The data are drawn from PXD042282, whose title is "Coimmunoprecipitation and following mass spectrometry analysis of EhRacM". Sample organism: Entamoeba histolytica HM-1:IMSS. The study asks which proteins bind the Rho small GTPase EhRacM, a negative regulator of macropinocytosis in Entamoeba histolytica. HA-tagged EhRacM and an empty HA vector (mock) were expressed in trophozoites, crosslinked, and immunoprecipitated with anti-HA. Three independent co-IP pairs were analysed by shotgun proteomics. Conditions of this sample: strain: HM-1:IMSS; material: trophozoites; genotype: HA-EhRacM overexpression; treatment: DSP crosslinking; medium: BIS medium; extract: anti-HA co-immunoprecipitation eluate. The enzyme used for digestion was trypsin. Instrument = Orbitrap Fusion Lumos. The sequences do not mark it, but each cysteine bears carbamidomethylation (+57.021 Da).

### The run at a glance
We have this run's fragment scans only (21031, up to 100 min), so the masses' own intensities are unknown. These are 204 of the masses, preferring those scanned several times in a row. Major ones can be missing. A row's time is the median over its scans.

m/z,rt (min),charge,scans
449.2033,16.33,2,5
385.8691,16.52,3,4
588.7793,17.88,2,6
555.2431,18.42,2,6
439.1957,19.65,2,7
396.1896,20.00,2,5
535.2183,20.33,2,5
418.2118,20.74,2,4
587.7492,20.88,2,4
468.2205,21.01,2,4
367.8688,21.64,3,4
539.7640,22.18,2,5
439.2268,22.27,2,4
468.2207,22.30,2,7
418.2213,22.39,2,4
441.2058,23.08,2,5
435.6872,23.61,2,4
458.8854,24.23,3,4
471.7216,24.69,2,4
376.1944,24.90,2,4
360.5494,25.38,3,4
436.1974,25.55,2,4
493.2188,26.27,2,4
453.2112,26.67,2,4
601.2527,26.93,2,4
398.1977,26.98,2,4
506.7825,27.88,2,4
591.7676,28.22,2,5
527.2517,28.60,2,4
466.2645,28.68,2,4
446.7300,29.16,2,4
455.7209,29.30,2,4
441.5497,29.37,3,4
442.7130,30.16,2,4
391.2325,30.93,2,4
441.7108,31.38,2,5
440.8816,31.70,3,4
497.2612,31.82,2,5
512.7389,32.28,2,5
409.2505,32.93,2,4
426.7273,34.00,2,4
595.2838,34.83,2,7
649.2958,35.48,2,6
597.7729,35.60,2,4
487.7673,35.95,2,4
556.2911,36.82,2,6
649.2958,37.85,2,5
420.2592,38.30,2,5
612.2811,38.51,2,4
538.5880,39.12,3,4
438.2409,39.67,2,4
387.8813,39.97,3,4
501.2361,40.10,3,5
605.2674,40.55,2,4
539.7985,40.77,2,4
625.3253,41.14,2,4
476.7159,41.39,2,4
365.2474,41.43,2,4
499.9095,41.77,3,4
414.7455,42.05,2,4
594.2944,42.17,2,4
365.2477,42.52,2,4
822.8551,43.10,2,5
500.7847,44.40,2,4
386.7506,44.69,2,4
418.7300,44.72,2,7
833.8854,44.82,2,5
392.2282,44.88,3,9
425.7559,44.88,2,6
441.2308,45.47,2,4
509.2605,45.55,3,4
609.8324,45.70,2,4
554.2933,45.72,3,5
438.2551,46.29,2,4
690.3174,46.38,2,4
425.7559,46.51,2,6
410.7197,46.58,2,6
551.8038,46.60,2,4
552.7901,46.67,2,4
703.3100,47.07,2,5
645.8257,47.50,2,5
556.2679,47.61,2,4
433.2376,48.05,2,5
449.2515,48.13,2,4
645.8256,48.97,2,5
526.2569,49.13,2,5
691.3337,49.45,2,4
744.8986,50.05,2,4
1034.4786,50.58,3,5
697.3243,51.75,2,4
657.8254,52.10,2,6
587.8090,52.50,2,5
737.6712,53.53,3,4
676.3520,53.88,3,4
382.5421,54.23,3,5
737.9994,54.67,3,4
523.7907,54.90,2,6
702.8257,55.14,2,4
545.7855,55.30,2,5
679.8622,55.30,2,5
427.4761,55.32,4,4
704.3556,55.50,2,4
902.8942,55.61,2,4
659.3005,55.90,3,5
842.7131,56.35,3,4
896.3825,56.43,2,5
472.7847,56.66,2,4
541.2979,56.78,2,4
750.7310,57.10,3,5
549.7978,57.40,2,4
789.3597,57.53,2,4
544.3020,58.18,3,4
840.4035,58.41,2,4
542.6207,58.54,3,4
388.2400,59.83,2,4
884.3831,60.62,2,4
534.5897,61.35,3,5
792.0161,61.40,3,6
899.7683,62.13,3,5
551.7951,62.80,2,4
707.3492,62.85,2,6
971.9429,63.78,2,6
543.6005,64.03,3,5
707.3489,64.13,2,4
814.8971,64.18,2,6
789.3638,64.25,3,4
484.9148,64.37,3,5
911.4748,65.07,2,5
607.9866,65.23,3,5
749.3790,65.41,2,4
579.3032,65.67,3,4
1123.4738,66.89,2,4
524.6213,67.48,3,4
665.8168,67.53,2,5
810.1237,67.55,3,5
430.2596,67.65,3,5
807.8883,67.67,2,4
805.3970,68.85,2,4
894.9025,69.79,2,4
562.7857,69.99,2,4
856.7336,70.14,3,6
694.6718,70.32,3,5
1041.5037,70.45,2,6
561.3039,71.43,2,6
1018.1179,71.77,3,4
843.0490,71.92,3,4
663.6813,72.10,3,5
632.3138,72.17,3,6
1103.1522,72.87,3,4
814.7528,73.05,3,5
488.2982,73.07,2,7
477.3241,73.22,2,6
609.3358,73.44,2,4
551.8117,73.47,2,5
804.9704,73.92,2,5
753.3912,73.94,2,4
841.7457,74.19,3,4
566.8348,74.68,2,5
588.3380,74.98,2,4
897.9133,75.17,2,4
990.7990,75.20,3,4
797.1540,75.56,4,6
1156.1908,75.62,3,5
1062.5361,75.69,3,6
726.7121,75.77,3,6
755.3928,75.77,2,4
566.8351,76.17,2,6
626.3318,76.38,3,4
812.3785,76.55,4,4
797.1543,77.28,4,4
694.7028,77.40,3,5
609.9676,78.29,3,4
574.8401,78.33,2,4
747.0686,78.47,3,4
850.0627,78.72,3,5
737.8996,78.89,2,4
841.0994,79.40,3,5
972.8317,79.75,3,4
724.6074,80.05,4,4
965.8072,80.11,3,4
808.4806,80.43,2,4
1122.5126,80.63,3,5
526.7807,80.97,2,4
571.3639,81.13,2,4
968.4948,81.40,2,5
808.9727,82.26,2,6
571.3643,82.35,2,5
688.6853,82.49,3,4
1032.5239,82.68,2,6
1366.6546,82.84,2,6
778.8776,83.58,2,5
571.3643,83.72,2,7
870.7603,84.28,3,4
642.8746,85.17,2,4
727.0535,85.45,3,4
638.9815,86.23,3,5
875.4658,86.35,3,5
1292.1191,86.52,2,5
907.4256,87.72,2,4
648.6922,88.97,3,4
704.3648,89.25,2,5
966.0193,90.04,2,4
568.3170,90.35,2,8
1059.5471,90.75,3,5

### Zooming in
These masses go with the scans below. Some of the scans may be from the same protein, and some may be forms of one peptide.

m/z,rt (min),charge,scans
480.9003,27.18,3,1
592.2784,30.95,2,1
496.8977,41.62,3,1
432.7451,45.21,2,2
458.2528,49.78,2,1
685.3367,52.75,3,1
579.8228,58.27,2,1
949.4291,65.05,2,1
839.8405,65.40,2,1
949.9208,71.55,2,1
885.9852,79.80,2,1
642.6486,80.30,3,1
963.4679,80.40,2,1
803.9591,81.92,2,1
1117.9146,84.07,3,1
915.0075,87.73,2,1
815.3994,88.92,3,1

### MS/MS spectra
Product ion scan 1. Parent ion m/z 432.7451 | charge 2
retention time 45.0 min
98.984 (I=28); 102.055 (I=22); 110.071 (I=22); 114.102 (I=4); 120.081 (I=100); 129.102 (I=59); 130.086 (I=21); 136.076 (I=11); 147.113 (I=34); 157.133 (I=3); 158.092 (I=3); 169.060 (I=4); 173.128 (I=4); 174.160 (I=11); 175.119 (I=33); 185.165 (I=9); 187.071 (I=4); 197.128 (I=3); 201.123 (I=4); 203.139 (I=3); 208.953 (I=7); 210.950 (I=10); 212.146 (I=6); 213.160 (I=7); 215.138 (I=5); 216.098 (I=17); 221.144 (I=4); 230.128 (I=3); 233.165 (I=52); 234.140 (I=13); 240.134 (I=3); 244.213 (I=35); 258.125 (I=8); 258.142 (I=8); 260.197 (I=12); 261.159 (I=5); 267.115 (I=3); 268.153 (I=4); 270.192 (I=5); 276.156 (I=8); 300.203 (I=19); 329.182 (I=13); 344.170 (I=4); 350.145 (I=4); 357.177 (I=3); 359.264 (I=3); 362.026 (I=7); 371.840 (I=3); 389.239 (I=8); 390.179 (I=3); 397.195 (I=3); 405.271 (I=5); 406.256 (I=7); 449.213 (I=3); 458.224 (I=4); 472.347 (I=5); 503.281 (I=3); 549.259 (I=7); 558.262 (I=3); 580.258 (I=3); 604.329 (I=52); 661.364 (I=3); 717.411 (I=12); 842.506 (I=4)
Marked peaks: 102.055 immonium E, 120.081 immonium F, 129.102 y1-H2O, 130.086 y1-NH3, 147.113 y1, 233.165 a2, 258.142 y2-H2O, 261.159 b2, 276.156 y2, 329.182 int. ITN, 357.177 int. NLE, 389.239 y3, 458.224 int. TNLE, 503.281 y4, 604.329 y5, 717.411 y6
Match: FITNLEK (confidence 0.95)

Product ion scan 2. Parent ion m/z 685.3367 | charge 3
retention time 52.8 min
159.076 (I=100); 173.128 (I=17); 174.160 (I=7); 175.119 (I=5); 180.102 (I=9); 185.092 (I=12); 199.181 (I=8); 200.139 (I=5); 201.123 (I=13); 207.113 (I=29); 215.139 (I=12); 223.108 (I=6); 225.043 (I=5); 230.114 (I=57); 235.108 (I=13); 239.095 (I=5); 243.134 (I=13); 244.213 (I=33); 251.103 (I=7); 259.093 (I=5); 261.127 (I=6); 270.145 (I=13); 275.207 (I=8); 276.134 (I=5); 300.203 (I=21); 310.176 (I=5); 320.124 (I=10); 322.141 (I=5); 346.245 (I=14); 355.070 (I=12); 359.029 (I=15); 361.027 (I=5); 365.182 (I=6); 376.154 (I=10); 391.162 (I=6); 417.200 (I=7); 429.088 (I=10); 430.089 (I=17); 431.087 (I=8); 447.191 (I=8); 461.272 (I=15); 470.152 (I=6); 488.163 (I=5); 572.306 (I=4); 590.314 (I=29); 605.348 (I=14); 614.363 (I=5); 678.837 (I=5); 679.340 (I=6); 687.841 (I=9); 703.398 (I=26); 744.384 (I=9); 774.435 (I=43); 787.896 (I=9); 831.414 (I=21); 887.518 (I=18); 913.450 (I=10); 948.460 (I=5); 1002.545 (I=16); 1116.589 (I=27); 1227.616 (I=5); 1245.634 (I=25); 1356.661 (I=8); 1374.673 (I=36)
Marked peaks: 159.076 b2, 173.128 int. SI-CO, 200.139 int. AK, 201.123 int. SI, 207.113 int. AY-CO, 215.139 int. IE-CO, 223.108 int. YS-CO, 230.114 b3, 235.108 int. AY, 243.134 int. IE, 251.103 int. YS, 259.093 int. EE, 275.207 y2, 322.141 int. AYS, 346.245 y3, 417.200 int. SSIE, 461.272 y4, 488.163 int. EEND, 572.306 y5-H2O, 590.314 y5, 678.837 y12-H2O(2+), 679.340 y12-H2O(2+) M+1, 687.841 y12(2+), 703.398 y6, 744.384 y13(2+), 774.435 y7, 787.896 y14(2+), 831.414 y15(2+), 887.518 y8, 948.460 y17(2+), 1002.545 y9, 1116.589 y10, 1227.616 y11-H2O, 1245.634 y11, 1356.661 y12-H2O, 1374.673 y12
Match: SAAYSSIEENDLAIEDAKK (confidence 0.99)

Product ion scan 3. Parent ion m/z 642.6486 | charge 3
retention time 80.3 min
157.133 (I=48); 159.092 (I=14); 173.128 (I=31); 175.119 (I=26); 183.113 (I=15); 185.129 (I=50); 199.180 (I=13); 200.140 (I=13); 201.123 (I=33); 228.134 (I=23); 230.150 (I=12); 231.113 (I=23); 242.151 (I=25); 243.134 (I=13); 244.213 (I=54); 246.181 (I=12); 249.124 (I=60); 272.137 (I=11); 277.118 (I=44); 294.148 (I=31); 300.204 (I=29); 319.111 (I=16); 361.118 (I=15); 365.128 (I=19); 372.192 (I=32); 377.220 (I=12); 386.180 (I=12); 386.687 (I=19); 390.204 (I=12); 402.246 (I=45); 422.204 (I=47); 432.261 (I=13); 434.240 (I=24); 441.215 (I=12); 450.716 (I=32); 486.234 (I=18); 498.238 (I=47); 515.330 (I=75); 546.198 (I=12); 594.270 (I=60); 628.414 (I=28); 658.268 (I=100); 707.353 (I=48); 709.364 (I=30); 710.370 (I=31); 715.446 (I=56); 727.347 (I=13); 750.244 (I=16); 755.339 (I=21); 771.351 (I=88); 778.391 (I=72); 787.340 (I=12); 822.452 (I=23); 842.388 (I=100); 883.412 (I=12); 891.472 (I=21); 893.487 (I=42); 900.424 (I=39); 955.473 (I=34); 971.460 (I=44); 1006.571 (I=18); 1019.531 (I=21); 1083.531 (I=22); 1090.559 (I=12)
Marked peaks: 200.140 a2, 228.134 b2, 230.150 y2-CH4SO, 242.151 int. LAG, 277.118 y2-NH3, 294.148 y2, 361.118 int. CAE, 365.128 int. CGF, 377.220 y3-CH4SO, 386.180 y6(2+), 434.240 y4-CH4SO, 441.215 y3, 498.238 y4, 594.270 y5-CH4SO, 658.268 y5, 707.353 y6-CH4SO, 755.339 b7-NH3, 771.351 y6, 778.391 y7-CH4SO, 842.388 y7, 891.472 y8-CH4SO, 900.424 b9, 955.473 y8, 971.460 b10, 1019.531 y10-CH4SO, 1083.531 y10
Match: LNCAEALAGALAICGFM[+15.9949]K (confidence 0.99)

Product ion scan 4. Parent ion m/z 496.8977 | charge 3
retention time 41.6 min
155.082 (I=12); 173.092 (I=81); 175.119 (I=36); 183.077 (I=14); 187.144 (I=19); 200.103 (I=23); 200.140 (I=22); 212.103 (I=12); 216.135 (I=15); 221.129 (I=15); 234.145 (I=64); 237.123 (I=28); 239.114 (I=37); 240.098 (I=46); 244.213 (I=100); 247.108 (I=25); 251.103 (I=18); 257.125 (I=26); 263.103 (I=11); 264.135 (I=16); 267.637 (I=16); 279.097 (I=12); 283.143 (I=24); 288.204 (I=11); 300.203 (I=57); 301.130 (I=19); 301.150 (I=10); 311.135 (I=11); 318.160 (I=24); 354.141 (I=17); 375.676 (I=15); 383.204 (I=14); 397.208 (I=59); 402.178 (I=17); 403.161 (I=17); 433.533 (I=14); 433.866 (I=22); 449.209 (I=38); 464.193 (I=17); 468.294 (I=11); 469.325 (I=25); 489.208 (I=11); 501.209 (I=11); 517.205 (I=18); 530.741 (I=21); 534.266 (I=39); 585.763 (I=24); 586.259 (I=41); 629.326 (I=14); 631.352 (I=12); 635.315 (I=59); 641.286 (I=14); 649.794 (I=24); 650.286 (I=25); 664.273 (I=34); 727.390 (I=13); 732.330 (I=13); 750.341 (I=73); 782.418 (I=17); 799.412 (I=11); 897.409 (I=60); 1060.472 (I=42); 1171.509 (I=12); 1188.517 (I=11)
Marked peaks: 155.082 b2-H2O, 173.092 b2, 200.103 int. AQ, 216.135 y2-H2O, 234.145 y2, 239.114 int. TH, 251.103 int. YS, 257.125 int. QQ, 263.103 int. FD, 267.637 y4(2+), 283.143 b3-H2O, 301.130 int. HY, 301.150 b3, 318.160 y5(2+), 354.141 int. DTH, 375.676 y6(2+), 397.208 y3, 402.178 int. THY, 449.209 y7(2+), 489.208 int. THYS, 501.209 int. FDTH, 517.205 int. DTHY, 530.741 y8(2+), 534.266 y4, 585.763 y9-H2O(2+), 586.259 y9-NH3(2+), 635.315 y5, 649.794 y10-H2O(2+), 650.286 y10-NH3(2+), 732.330 y6-H2O, 750.341 y6, 897.409 y7, 1060.472 y8, 1171.509 y9-NH3
Match: TAQQYFDTHYSK (confidence 0.99)

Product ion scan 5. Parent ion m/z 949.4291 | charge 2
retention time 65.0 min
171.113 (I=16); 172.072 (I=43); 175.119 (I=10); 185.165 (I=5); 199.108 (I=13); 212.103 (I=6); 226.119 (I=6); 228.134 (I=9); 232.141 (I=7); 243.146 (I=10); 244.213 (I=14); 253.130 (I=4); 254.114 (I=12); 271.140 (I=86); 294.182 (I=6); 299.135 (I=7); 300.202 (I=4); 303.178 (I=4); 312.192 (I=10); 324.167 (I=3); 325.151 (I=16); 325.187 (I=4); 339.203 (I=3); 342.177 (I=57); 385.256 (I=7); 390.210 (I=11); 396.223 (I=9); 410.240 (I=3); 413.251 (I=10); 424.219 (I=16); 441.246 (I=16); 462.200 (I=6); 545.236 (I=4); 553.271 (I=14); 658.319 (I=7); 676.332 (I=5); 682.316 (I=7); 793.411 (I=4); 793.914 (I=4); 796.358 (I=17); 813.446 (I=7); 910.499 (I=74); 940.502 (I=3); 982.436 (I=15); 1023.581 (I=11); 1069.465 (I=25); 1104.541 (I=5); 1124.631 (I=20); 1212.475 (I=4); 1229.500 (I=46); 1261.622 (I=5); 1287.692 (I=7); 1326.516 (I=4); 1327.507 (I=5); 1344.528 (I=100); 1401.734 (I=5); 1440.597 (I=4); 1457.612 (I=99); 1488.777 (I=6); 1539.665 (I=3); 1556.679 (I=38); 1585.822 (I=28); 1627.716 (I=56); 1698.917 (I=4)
Marked peaks: 171.113 int. VA, 172.072 b2, 175.119 y1, 228.134 int. GVA, 232.141 y2, 243.146 a3, 253.130 b3-H2O, 254.114 b3-NH3, 271.140 b3, 303.178 y3, 324.167 b4-H2O, 325.151 b4-NH3, 342.177 b4, 390.210 y4, 413.251 a5, 424.219 b5-NH3, 441.246 b5, 553.271 y5, 682.316 y6, 796.358 y7, 982.436 y8, 1069.465 y9, 1212.475 y10-NH3, 1229.500 y10, 1326.516 y11-H2O, 1327.507 y11-NH3, 1344.528 y11, 1440.597 y12-NH3, 1457.612 y12, 1539.665 y13-NH3, 1556.679 y13, 1627.716 y14
Match: NGVAVIDCSWNEYSAGR (confidence 0.99)

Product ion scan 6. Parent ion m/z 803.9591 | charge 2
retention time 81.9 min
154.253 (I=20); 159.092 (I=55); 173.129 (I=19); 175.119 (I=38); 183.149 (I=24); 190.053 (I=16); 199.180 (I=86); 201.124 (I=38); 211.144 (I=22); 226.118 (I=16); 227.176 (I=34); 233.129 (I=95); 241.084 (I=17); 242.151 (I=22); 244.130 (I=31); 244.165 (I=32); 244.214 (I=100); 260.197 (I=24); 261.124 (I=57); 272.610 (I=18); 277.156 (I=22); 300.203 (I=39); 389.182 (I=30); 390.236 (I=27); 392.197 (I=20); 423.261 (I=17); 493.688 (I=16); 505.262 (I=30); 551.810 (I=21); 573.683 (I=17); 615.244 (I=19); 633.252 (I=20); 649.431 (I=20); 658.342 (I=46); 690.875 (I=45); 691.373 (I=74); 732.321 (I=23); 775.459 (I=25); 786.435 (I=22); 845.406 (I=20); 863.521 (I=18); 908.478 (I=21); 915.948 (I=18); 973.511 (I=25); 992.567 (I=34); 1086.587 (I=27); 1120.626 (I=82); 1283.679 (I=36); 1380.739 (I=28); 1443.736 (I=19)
Marked peaks: 199.180 a2, 227.176 b2, 260.197 y2, 389.182 int. PYQ, 390.236 int. ILY, 423.261 y3, 551.810 y9-H2O(2+), 633.252 int. PYQED, 649.431 y5, 690.875 y11(2+), 691.373 y11(2+) M+1, 732.321 int. PYQEDV, 863.521 y7, 992.567 y8, 1120.626 y9, 1283.679 y10, 1380.739 y11
Match: LIPYQEDVILYLK (confidence 0.99)

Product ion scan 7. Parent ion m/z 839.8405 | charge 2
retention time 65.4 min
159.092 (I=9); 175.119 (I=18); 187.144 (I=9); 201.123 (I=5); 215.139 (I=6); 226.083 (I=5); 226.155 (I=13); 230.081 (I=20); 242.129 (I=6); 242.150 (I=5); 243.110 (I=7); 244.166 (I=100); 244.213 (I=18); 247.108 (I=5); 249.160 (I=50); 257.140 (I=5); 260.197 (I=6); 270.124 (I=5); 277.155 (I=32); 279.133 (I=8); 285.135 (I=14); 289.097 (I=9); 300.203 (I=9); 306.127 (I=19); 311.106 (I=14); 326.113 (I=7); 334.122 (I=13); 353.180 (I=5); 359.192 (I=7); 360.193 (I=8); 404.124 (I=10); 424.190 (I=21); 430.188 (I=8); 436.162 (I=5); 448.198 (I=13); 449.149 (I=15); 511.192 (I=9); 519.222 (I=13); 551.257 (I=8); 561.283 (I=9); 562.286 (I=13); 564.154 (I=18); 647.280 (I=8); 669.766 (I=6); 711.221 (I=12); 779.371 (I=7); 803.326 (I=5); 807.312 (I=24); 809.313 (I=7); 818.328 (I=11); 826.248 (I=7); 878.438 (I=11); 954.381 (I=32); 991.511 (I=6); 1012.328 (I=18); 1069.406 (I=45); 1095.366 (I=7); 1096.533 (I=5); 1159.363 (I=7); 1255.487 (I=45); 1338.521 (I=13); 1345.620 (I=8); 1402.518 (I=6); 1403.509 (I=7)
Marked peaks: 159.092 immonium W, 226.155 y2-H2O, 244.166 y2, 249.160 a2, 277.155 b2, 289.097 int. CQ, 306.127 int. M[+15.9949]W-CO, 311.106 int. YM[+15.9949], 334.122 int. M[+15.9949]W, 359.192 y3, 360.193 b3-CH4SO, 404.124 int. QCD, 424.190 b3, 436.162 int. FCQ, 449.149 int. M[+15.9949]WD, 519.222 y4, 564.154 int. CQCD, 647.280 y5, 807.312 y6, 954.381 y7, 1069.406 y8, 1255.487 y9, 1338.521 y10-CH4SO, 1402.518 y10
Match: LYM[+15.9949]WDFCQCDPK (confidence 0.99)

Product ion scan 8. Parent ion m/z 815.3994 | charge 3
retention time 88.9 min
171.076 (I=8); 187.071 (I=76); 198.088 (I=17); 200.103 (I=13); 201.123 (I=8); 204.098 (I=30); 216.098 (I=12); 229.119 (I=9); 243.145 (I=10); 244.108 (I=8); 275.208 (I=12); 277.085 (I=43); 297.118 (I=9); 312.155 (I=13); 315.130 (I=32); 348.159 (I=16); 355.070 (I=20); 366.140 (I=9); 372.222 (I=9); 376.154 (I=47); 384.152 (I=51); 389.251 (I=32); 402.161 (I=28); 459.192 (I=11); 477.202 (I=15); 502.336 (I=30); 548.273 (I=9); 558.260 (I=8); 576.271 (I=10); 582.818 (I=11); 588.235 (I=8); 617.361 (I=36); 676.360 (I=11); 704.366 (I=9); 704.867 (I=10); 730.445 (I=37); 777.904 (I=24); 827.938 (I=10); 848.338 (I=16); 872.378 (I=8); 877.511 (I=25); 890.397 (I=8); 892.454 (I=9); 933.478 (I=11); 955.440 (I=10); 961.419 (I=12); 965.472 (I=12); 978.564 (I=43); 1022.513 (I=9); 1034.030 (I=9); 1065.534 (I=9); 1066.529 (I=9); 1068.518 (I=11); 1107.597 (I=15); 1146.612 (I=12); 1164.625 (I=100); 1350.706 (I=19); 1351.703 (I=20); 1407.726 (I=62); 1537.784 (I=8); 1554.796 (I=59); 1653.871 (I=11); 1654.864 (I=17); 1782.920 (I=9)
Marked peaks: 187.071 b2, 198.088 int. QS-H2O, 200.103 int. AQ, 201.123 int. SI, 216.098 int. QS, 229.119 int. EV, 243.145 int. NK, 244.108 int. GW, 275.208 y2, 277.085 int. M[+15.9949]E, 297.118 b3-H2O, 315.130 b3, 348.159 int. SIM[+15.9949], 372.222 y3-NH3, 376.154 int. M[+15.9949]EV, 384.152 b4-H2O, 389.251 y3, 402.161 b4, 477.202 int. SIM[+15.9949]E, 502.336 y4, 582.818 y10(2+), 617.361 y5, 704.366 y12(2+), 704.867 y12(2+) M+1, 730.445 y6, 777.904 y13(2+), 872.378 b8-H2O, 877.511 y7, 890.397 b8, 933.478 y16-CH4SO(2+), 965.472 y16(2+), 978.564 y8, 1065.534 y18(2+), 1107.597 y9, 1146.612 y10-H2O, 1164.625 y10, 1350.706 y11, 1351.703 y11 M+1, 1407.726 y12, 1537.784 y13-NH3, 1554.796 y13, 1653.871 y14, 1654.864 y14 M+1, 1782.920 y15
Match: DAQSIM[+15.9949]EVFGWGETFLDINKK (confidence 0.99)

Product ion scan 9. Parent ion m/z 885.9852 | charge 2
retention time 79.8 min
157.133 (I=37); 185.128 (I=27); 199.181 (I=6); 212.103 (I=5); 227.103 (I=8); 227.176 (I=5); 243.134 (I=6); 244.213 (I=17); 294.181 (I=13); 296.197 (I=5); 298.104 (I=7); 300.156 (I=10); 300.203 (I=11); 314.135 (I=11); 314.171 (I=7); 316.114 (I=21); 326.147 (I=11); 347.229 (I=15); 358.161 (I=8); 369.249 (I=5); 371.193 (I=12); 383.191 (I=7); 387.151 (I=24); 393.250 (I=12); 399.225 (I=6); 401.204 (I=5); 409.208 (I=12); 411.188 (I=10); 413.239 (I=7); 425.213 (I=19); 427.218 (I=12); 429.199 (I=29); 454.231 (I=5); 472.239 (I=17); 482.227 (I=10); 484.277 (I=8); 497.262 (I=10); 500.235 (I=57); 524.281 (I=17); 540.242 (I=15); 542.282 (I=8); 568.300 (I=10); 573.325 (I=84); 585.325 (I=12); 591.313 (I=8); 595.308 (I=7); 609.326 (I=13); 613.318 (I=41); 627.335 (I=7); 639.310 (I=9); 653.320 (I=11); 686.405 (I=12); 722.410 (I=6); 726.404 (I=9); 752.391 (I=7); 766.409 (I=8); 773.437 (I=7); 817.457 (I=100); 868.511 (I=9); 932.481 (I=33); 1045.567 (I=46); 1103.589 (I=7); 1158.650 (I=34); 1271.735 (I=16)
Marked peaks: 157.133 a2, 185.128 b2, 199.181 int. LI-CO, 212.103 int. PN, 227.176 int. LI, 243.134 int. IE, 294.181 y2, 298.104 int. EDA-H2O, 300.156 int. DAL, 314.171 b3, 316.114 int. EDA, 326.147 int. PNN, 358.161 int. IED, 393.250 y3, 401.204 a4, 411.188 b4-H2O, 413.239 int. DALI, 425.213 int. PNNV, 429.199 b4, 472.239 a5, 482.227 b5-H2O, 500.235 b5, 524.281 int. PNNVV, 585.325 a6, 595.308 b6-H2O, 613.318 b6, 726.404 b7, 817.457 y7, 932.481 y8, 1045.567 y9, 1158.650 y10, 1271.735 y11
Match: AIEDALIIDPNNVVFK (confidence 0.99)

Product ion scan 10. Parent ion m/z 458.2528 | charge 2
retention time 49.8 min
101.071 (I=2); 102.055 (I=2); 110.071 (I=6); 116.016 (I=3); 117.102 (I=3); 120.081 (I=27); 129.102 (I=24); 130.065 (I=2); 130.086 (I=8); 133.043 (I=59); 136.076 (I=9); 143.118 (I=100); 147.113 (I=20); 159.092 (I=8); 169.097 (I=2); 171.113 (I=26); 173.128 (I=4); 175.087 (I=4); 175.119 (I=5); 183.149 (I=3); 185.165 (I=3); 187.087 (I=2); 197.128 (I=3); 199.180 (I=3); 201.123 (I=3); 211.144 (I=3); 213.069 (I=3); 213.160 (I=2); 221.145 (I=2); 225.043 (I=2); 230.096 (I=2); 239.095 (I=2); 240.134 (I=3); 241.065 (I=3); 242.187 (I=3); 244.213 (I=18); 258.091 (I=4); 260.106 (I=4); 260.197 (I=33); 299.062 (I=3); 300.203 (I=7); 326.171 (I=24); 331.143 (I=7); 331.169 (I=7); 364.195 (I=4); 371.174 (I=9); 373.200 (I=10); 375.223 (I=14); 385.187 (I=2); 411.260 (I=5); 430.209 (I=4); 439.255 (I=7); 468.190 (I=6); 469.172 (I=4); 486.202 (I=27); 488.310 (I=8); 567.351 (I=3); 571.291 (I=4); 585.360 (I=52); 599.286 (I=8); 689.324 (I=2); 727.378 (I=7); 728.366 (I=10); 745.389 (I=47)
Marked peaks: 129.102 y1-H2O, 130.086 y1-NH3, 133.043 immonium C(cam), 143.118 a2, 147.113 y1, 171.113 b2, 183.149 int. PL-CO, 211.144 int. PL, 230.096 int. CP-CO, 242.187 y2-H2O, 258.091 int. CP, 260.106 int. VC, 260.197 y2, 326.171 int. PLD, 331.143 b3, 364.195 y6-H2O(2+), 371.174 int. CPL, 373.200 y6(2+), 375.223 y3, 439.255 int. PLDL, 486.202 int. CPLD, 488.310 y4, 567.351 y5-H2O, 585.360 y5, 727.378 y6-H2O, 728.366 y6-NH3, 745.389 y6
Match: AVCPLDLK (confidence 0.99)

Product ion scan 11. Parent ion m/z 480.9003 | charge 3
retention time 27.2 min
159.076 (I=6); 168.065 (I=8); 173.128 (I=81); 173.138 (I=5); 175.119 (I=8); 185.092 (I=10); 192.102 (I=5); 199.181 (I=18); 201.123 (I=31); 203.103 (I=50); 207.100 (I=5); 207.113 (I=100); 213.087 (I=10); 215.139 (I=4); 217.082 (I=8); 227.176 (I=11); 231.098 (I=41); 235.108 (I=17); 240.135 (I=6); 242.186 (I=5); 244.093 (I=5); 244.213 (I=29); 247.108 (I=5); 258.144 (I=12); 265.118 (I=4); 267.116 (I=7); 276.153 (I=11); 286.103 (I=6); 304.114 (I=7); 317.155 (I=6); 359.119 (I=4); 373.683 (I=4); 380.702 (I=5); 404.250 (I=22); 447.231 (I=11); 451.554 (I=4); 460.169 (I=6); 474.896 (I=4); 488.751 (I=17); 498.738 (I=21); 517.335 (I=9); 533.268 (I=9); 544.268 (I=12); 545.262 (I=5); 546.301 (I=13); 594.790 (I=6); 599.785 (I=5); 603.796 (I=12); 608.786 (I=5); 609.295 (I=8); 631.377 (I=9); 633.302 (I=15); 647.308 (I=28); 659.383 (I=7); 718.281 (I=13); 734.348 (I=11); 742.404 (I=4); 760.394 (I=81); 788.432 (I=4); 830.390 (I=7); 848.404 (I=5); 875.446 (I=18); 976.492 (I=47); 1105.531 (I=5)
Marked peaks: 207.113 a2, 235.108 b2, 258.144 y2-H2O, 276.153 y2, 359.119 int. DEN, 404.250 y3, 460.169 int. TDEN, 474.896 parent-H2O(3+), 488.751 y8(2+), 517.335 y4, 544.268 y9-H2O(2+), 594.790 y10-H2O(2+), 603.796 y10(2+), 631.377 y5, 742.404 y6-H2O, 875.446 y7, 976.492 y8, 1105.531 y9
Match: AYTETDENIKEK (confidence 0.99)

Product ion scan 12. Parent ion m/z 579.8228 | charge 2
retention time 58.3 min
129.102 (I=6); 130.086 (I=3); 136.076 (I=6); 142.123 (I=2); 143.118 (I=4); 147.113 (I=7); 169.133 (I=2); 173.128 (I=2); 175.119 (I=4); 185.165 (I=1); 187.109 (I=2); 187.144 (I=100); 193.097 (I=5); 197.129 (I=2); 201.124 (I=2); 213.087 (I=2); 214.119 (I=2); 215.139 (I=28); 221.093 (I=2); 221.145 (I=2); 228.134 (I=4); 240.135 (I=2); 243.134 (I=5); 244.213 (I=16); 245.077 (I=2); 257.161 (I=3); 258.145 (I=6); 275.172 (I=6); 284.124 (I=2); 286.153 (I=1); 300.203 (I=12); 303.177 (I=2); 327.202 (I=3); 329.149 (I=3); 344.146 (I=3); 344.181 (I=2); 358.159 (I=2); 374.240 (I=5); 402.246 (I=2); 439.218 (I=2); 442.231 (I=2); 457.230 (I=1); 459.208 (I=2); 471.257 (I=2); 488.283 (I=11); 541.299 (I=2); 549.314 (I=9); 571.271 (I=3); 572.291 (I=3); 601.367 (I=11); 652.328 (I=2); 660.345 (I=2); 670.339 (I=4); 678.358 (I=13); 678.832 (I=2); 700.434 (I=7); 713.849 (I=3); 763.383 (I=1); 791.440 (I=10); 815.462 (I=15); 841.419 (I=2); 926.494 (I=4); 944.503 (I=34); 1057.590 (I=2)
Marked peaks: 129.102 y1-H2O, 130.086 y1-NH3, 147.113 y1, 187.144 a2, 197.129 b2-H2O, 214.119 int. NV, 215.139 b2, 228.134 int. LN, 243.134 int. LE, 245.077 int. ED, 257.161 y2-H2O, 258.145 y2-NH3, 275.172 y2, 327.202 int. VLN, 344.146 int. EDV, 344.181 b3, 358.159 int. LED, 374.240 y3, 442.231 int. DVLN, 457.230 int. LEDV, 459.208 b4, 471.257 y4-NH3, 488.283 y4, 601.367 y5, 700.434 y6, 815.462 y7, 926.494 y8-H2O, 944.503 y8, 1057.590 y9
Match: TLEDVLNVQK (confidence 0.99)

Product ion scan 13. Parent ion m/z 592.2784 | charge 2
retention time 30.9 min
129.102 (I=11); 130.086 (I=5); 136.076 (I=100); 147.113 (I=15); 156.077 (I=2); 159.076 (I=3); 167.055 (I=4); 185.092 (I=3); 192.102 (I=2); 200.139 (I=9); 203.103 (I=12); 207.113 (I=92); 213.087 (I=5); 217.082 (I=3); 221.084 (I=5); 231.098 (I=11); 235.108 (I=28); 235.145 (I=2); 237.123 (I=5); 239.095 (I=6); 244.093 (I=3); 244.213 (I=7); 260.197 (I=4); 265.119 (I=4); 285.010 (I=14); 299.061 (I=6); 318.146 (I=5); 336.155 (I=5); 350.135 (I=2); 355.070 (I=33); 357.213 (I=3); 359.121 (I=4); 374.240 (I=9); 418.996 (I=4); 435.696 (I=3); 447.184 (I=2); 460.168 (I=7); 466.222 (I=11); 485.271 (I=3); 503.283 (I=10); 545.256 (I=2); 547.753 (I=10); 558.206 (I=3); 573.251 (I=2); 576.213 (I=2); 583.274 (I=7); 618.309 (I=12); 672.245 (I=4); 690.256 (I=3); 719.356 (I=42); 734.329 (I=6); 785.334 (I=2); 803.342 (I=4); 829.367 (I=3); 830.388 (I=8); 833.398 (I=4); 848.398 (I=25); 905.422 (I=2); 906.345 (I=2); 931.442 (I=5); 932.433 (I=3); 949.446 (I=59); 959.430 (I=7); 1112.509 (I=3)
Compared with scan 11, the neutral mass is about 257.14 Da lighter. Shared peaks include that scan's b2. Shifted by that mass: scan 11's y3 to 147.113 (y1 here), y4 to 260.197 (y2 here), y5 to 374.240 (y3 here), y7 to 618.309 (y5 here), y8 to 719.356 (y6 here).
Marked peaks: 129.102 y1-H2O, 130.086 y1-NH3, 136.076 immonium Y, 147.113 y1, 203.103 int. TE-CO, 207.113 a2, 213.087 int. TE-H2O, 217.082 int. TD, 231.098 int. TE, 235.108 b2, 237.123 int. YT-CO, 244.093 int. EN, 260.197 y2, 265.119 int. YT, 318.146 b3-H2O, 336.155 b3, 357.213 y3-NH3, 359.121 int. DEN, 374.240 y3, 447.184 b4-H2O, 460.168 int. TDEN, 466.222 y8-H2O(2+), 485.271 y4-H2O, 503.283 y4, 547.753 y9-H2O(2+), 583.274 parent-H2O(2+), 618.309 y5, 719.356 y6, 830.388 y7-H2O, 848.398 y7, 906.345 b8-H2O, 931.442 y8-H2O, 949.446 y8, 1112.509 y9
Match: AYTETDENIK (confidence 0.99)

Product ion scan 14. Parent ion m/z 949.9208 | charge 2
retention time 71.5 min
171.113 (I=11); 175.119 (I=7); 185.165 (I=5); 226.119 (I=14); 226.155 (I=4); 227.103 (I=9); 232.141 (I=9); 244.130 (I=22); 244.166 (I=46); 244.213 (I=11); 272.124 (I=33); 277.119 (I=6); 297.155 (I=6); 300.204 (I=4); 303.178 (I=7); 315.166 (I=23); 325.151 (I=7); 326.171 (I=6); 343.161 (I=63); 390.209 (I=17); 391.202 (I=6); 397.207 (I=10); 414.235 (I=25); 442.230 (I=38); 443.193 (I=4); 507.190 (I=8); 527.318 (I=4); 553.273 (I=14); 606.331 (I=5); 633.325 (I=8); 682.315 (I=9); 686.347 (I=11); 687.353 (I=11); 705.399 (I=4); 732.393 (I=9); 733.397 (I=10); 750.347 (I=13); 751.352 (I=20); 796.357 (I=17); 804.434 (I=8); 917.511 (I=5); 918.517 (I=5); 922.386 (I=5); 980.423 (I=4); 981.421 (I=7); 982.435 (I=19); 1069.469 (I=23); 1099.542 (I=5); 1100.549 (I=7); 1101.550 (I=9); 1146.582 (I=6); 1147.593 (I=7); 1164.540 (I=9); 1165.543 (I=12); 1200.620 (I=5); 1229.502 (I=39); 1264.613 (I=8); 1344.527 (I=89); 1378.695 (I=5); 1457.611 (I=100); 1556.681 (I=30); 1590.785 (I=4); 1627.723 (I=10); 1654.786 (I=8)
Compared with scan 5, this peptide measures about 0.98 Da heavier. Recurring here: scan 5's y7, y8, y9, y10, y11, y12, y13 and y14. Shifted by that mass: that scan's b3 to 272.124, b4 to 343.161, b5 to 442.230.
Marked peaks: 171.113 int. VA, 175.119 y1, 232.141 y2, 244.130 a3, 272.124 b3, 303.178 y3, 315.166 a4, 325.151 b4-H2O, 343.161 b4, 390.209 y4, 414.235 a5, 442.230 b5, 553.273 y5, 682.315 y6, 796.357 y7, 982.435 y8, 1069.469 y9, 1229.502 y10, 1344.527 y11, 1457.611 y12, 1556.681 y13, 1627.723 y14
Match: N[+0.9840]GVAVIDCSWNEYSAGR (confidence 0.98)

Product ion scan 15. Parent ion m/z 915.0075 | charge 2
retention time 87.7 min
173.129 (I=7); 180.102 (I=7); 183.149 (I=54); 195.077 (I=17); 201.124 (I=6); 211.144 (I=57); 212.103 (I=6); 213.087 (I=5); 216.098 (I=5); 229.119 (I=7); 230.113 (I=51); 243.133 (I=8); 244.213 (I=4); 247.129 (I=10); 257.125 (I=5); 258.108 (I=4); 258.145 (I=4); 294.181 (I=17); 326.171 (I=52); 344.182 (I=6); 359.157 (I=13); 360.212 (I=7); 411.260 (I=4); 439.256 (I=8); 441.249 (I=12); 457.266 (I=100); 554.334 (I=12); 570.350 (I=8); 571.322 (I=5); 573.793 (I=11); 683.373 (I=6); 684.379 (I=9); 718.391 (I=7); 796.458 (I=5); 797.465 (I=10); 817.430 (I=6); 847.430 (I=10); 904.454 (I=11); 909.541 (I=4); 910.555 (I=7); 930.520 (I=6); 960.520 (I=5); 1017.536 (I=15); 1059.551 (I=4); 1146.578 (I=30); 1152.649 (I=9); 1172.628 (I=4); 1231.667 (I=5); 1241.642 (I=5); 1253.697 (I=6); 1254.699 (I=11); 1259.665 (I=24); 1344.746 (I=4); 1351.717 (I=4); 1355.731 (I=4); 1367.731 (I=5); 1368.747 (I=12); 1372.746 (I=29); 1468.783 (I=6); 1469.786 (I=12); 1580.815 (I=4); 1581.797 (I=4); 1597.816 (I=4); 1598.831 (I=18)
Marked peaks: 173.129 a2, 201.124 b2, 229.119 y2-H2O, 247.129 y2, 258.145 b3, 326.171 int. PLD, 360.212 y3, 439.256 y4-H2O, 457.266 y4, 570.350 y5, 571.322 b6, 573.793 b11(2+), 718.391 b7, 847.430 b8, 904.454 b9, 1017.536 b10, 1146.578 b11, 1231.667 a12, 1241.642 b12-H2O, 1259.665 b12, 1344.746 a13, 1355.731 b13-NH3, 1372.746 b13
Match: SLGANKFEGIEIIPLDI (confidence 0.99)
Looks chimeric with: TQETNTNQLLELFFK, charge 2, m/z 913.47; its peaks: 230.113 b2, 294.181 y2, 359.157 b3, 441.249 y3, 554.334 y4, 683.373 y5, 796.458 y6, 909.541 y7

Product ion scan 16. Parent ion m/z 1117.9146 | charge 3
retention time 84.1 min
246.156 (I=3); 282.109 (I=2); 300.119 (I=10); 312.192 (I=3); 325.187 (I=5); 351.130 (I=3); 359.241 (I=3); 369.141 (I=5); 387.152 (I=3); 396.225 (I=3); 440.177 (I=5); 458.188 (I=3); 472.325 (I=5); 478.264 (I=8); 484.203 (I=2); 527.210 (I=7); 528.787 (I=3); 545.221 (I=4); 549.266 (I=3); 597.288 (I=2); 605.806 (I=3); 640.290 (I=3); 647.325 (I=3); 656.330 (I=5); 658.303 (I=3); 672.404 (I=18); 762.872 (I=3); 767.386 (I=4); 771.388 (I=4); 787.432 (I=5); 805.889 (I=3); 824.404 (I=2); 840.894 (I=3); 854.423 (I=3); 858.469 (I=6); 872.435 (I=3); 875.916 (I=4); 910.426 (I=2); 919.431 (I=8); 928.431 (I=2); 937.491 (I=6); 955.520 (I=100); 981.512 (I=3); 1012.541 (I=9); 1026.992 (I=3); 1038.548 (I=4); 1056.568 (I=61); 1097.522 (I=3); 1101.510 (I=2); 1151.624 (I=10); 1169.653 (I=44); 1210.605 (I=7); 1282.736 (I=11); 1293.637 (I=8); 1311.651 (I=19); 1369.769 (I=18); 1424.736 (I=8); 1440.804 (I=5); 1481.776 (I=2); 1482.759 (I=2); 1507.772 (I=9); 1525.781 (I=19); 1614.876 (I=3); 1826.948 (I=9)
Marked peaks: 246.156 y2, 282.109 int. PDS-H2O, 300.119 int. PDS, 312.192 b3, 325.187 int. PIN, 359.241 y3, 387.152 int. PDSS, 396.225 int. PINA, 458.188 int. PDSSA, 472.325 y4, 478.264 y9(2+), 484.203 int. PADAE, 528.787 y10(2+), 545.221 int. PDSSAS, 597.288 int. PADAEI, 647.325 b12-H2O(2+), 656.330 b12(2+), 672.404 y6, 787.432 y7, 858.469 y8, 955.520 y9, 981.512 b9, 1026.992 b20-NH3(2+), 1056.568 y10, 1151.624 b11, 1169.653 y11, 1282.736 y12, 1293.637 b12-H2O, 1311.651 b12, 1369.769 y13, 1424.736 b13, 1440.804 y14, 1507.772 b14-H2O, 1525.781 b14, 1614.876 y16, 1826.948 y18
Match: TLPINASFHGICLTPDSSASLLTPADAEIIAR (confidence 0.99)

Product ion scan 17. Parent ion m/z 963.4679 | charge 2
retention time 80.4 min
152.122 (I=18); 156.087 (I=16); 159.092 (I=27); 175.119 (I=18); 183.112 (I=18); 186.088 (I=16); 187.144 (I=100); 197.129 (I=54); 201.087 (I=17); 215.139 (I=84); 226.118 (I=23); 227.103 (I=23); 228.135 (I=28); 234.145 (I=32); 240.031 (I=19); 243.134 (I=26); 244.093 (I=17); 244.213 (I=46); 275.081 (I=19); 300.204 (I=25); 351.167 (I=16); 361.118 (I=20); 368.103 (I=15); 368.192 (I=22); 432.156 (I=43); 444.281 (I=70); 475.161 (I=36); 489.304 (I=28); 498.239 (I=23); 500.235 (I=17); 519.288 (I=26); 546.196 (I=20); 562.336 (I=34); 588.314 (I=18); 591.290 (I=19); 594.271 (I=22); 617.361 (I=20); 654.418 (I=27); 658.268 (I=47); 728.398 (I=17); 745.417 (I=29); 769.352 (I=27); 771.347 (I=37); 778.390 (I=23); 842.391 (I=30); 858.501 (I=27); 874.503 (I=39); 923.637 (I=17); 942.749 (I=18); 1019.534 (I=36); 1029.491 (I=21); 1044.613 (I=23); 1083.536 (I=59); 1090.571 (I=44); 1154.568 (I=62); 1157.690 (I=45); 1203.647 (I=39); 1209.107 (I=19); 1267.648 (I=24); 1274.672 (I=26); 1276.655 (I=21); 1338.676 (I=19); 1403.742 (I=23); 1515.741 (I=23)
Same neutral mass as scan 3, at another charge and at about the same time. Shared peaks include scan 3's b2, y4, y5, y6, y7 and y10.
Marked peaks: 228.135 b2, 498.239 y4, 594.271 y5-CH4SO, 658.268 y5, 771.347 y6, 778.390 y7-CH4SO, 842.391 y7, 1019.534 y10-CH4SO, 1083.536 y10, 1090.571 y11-CH4SO, 1154.568 y11, 1203.647 y12-CH4SO, 1267.648 y12, 1338.676 y13, 1403.742 y14-CH4SO
Match: LNCAEALAGALAICGFM[+15.9949]K (confidence 0.99)

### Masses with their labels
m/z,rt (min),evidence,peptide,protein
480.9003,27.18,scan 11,AYTETDENIKEK,18S rRNA aminocarboxypropyltransferase (C4M0T7)
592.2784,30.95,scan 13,AYTETDENIK,18S rRNA aminocarboxypropyltransferase (C4M0T7)
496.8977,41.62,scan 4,TAQQYFDTHYSK,Small glutamine-rich tetratricopeptide repeat-containing protein (C4M8S9)
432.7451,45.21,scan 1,FITNLEK,Small glutamine-rich tetratricopeptide repeat-containing protein (C4M8S9)
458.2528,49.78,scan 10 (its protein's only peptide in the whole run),AVCPLDLK,"RING finger protein, putative (C4LSK4) (rests on one peptide)"
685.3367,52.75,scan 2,SAAYSSIEENDLAIEDAKK,Small glutamine-rich tetratricopeptide repeat-containing protein (C4M8S9)
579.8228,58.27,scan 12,TLEDVLNVQK,18S rRNA aminocarboxypropyltransferase (C4M0T7)
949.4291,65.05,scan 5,NGVAVIDCSWNEYSAGR,18S rRNA aminocarboxypropyltransferase (C4M0T7)
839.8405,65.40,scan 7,LYM[+15.9949]WDFCQCDPK,18S rRNA aminocarboxypropyltransferase (C4M0T7)
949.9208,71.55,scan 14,N[+0.9840]GVAVIDCSWNEYSAGR,18S rRNA aminocarboxypropyltransferase (C4M0T7)
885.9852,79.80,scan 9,AIEDALIIDPNNVVFK,Small glutamine-rich tetratricopeptide repeat-containing protein (C4M8S9)
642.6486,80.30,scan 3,LNCAEALAGALAICGFM[+15.9949]K,18S rRNA aminocarboxypropyltransferase (C4M0T7)
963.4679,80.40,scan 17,LNCAEALAGALAICGFM[+15.9949]K,18S rRNA aminocarboxypropyltransferase (C4M0T7)
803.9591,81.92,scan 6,LIPYQEDVILYLK,"Soluble calcium-activated nucleotidase 1, putative (C4LVL3)"
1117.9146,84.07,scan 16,TLPINASFHGICLTPDSSASLLTPADAEIIAR,18S rRNA aminocarboxypropyltransferase (C4M0T7)
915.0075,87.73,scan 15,SLGANKFEGIEIIPLDI,"Soluble calcium-activated nucleotidase 1, putative (C4LVL3)"
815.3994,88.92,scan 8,DAQSIM[+15.9949]EVFGWGETFLDINKK,18S rRNA aminocarboxypropyltransferase (C4M0T7)

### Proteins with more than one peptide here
- Scans 1, 2, 4 and 9: 4 peptides of Small glutamine-rich tetratricopeptide repeat-containing protein (EHI_146980, C4M8S9). These scans cover residues 11-17, 35-46, 106-124 and 155-170 of its 335 residues.
- Scans 3, 5, 7, 8, 11, 12, 13, 14, 16 and 17: 8 peptides of 18S rRNA aminocarboxypropyltransferase (EHI_100490, C4M0T7). These scans cover residues 9-20, 35-83, 116-154 and 164-185 of its 234 residues.
- Scans 6 and 15: 2 peptides of Soluble calcium-activated nucleotidase 1, putative (EHI_103690, C4LVL3). These scans cover residues 283-295 and 322-338 of its 338 residues.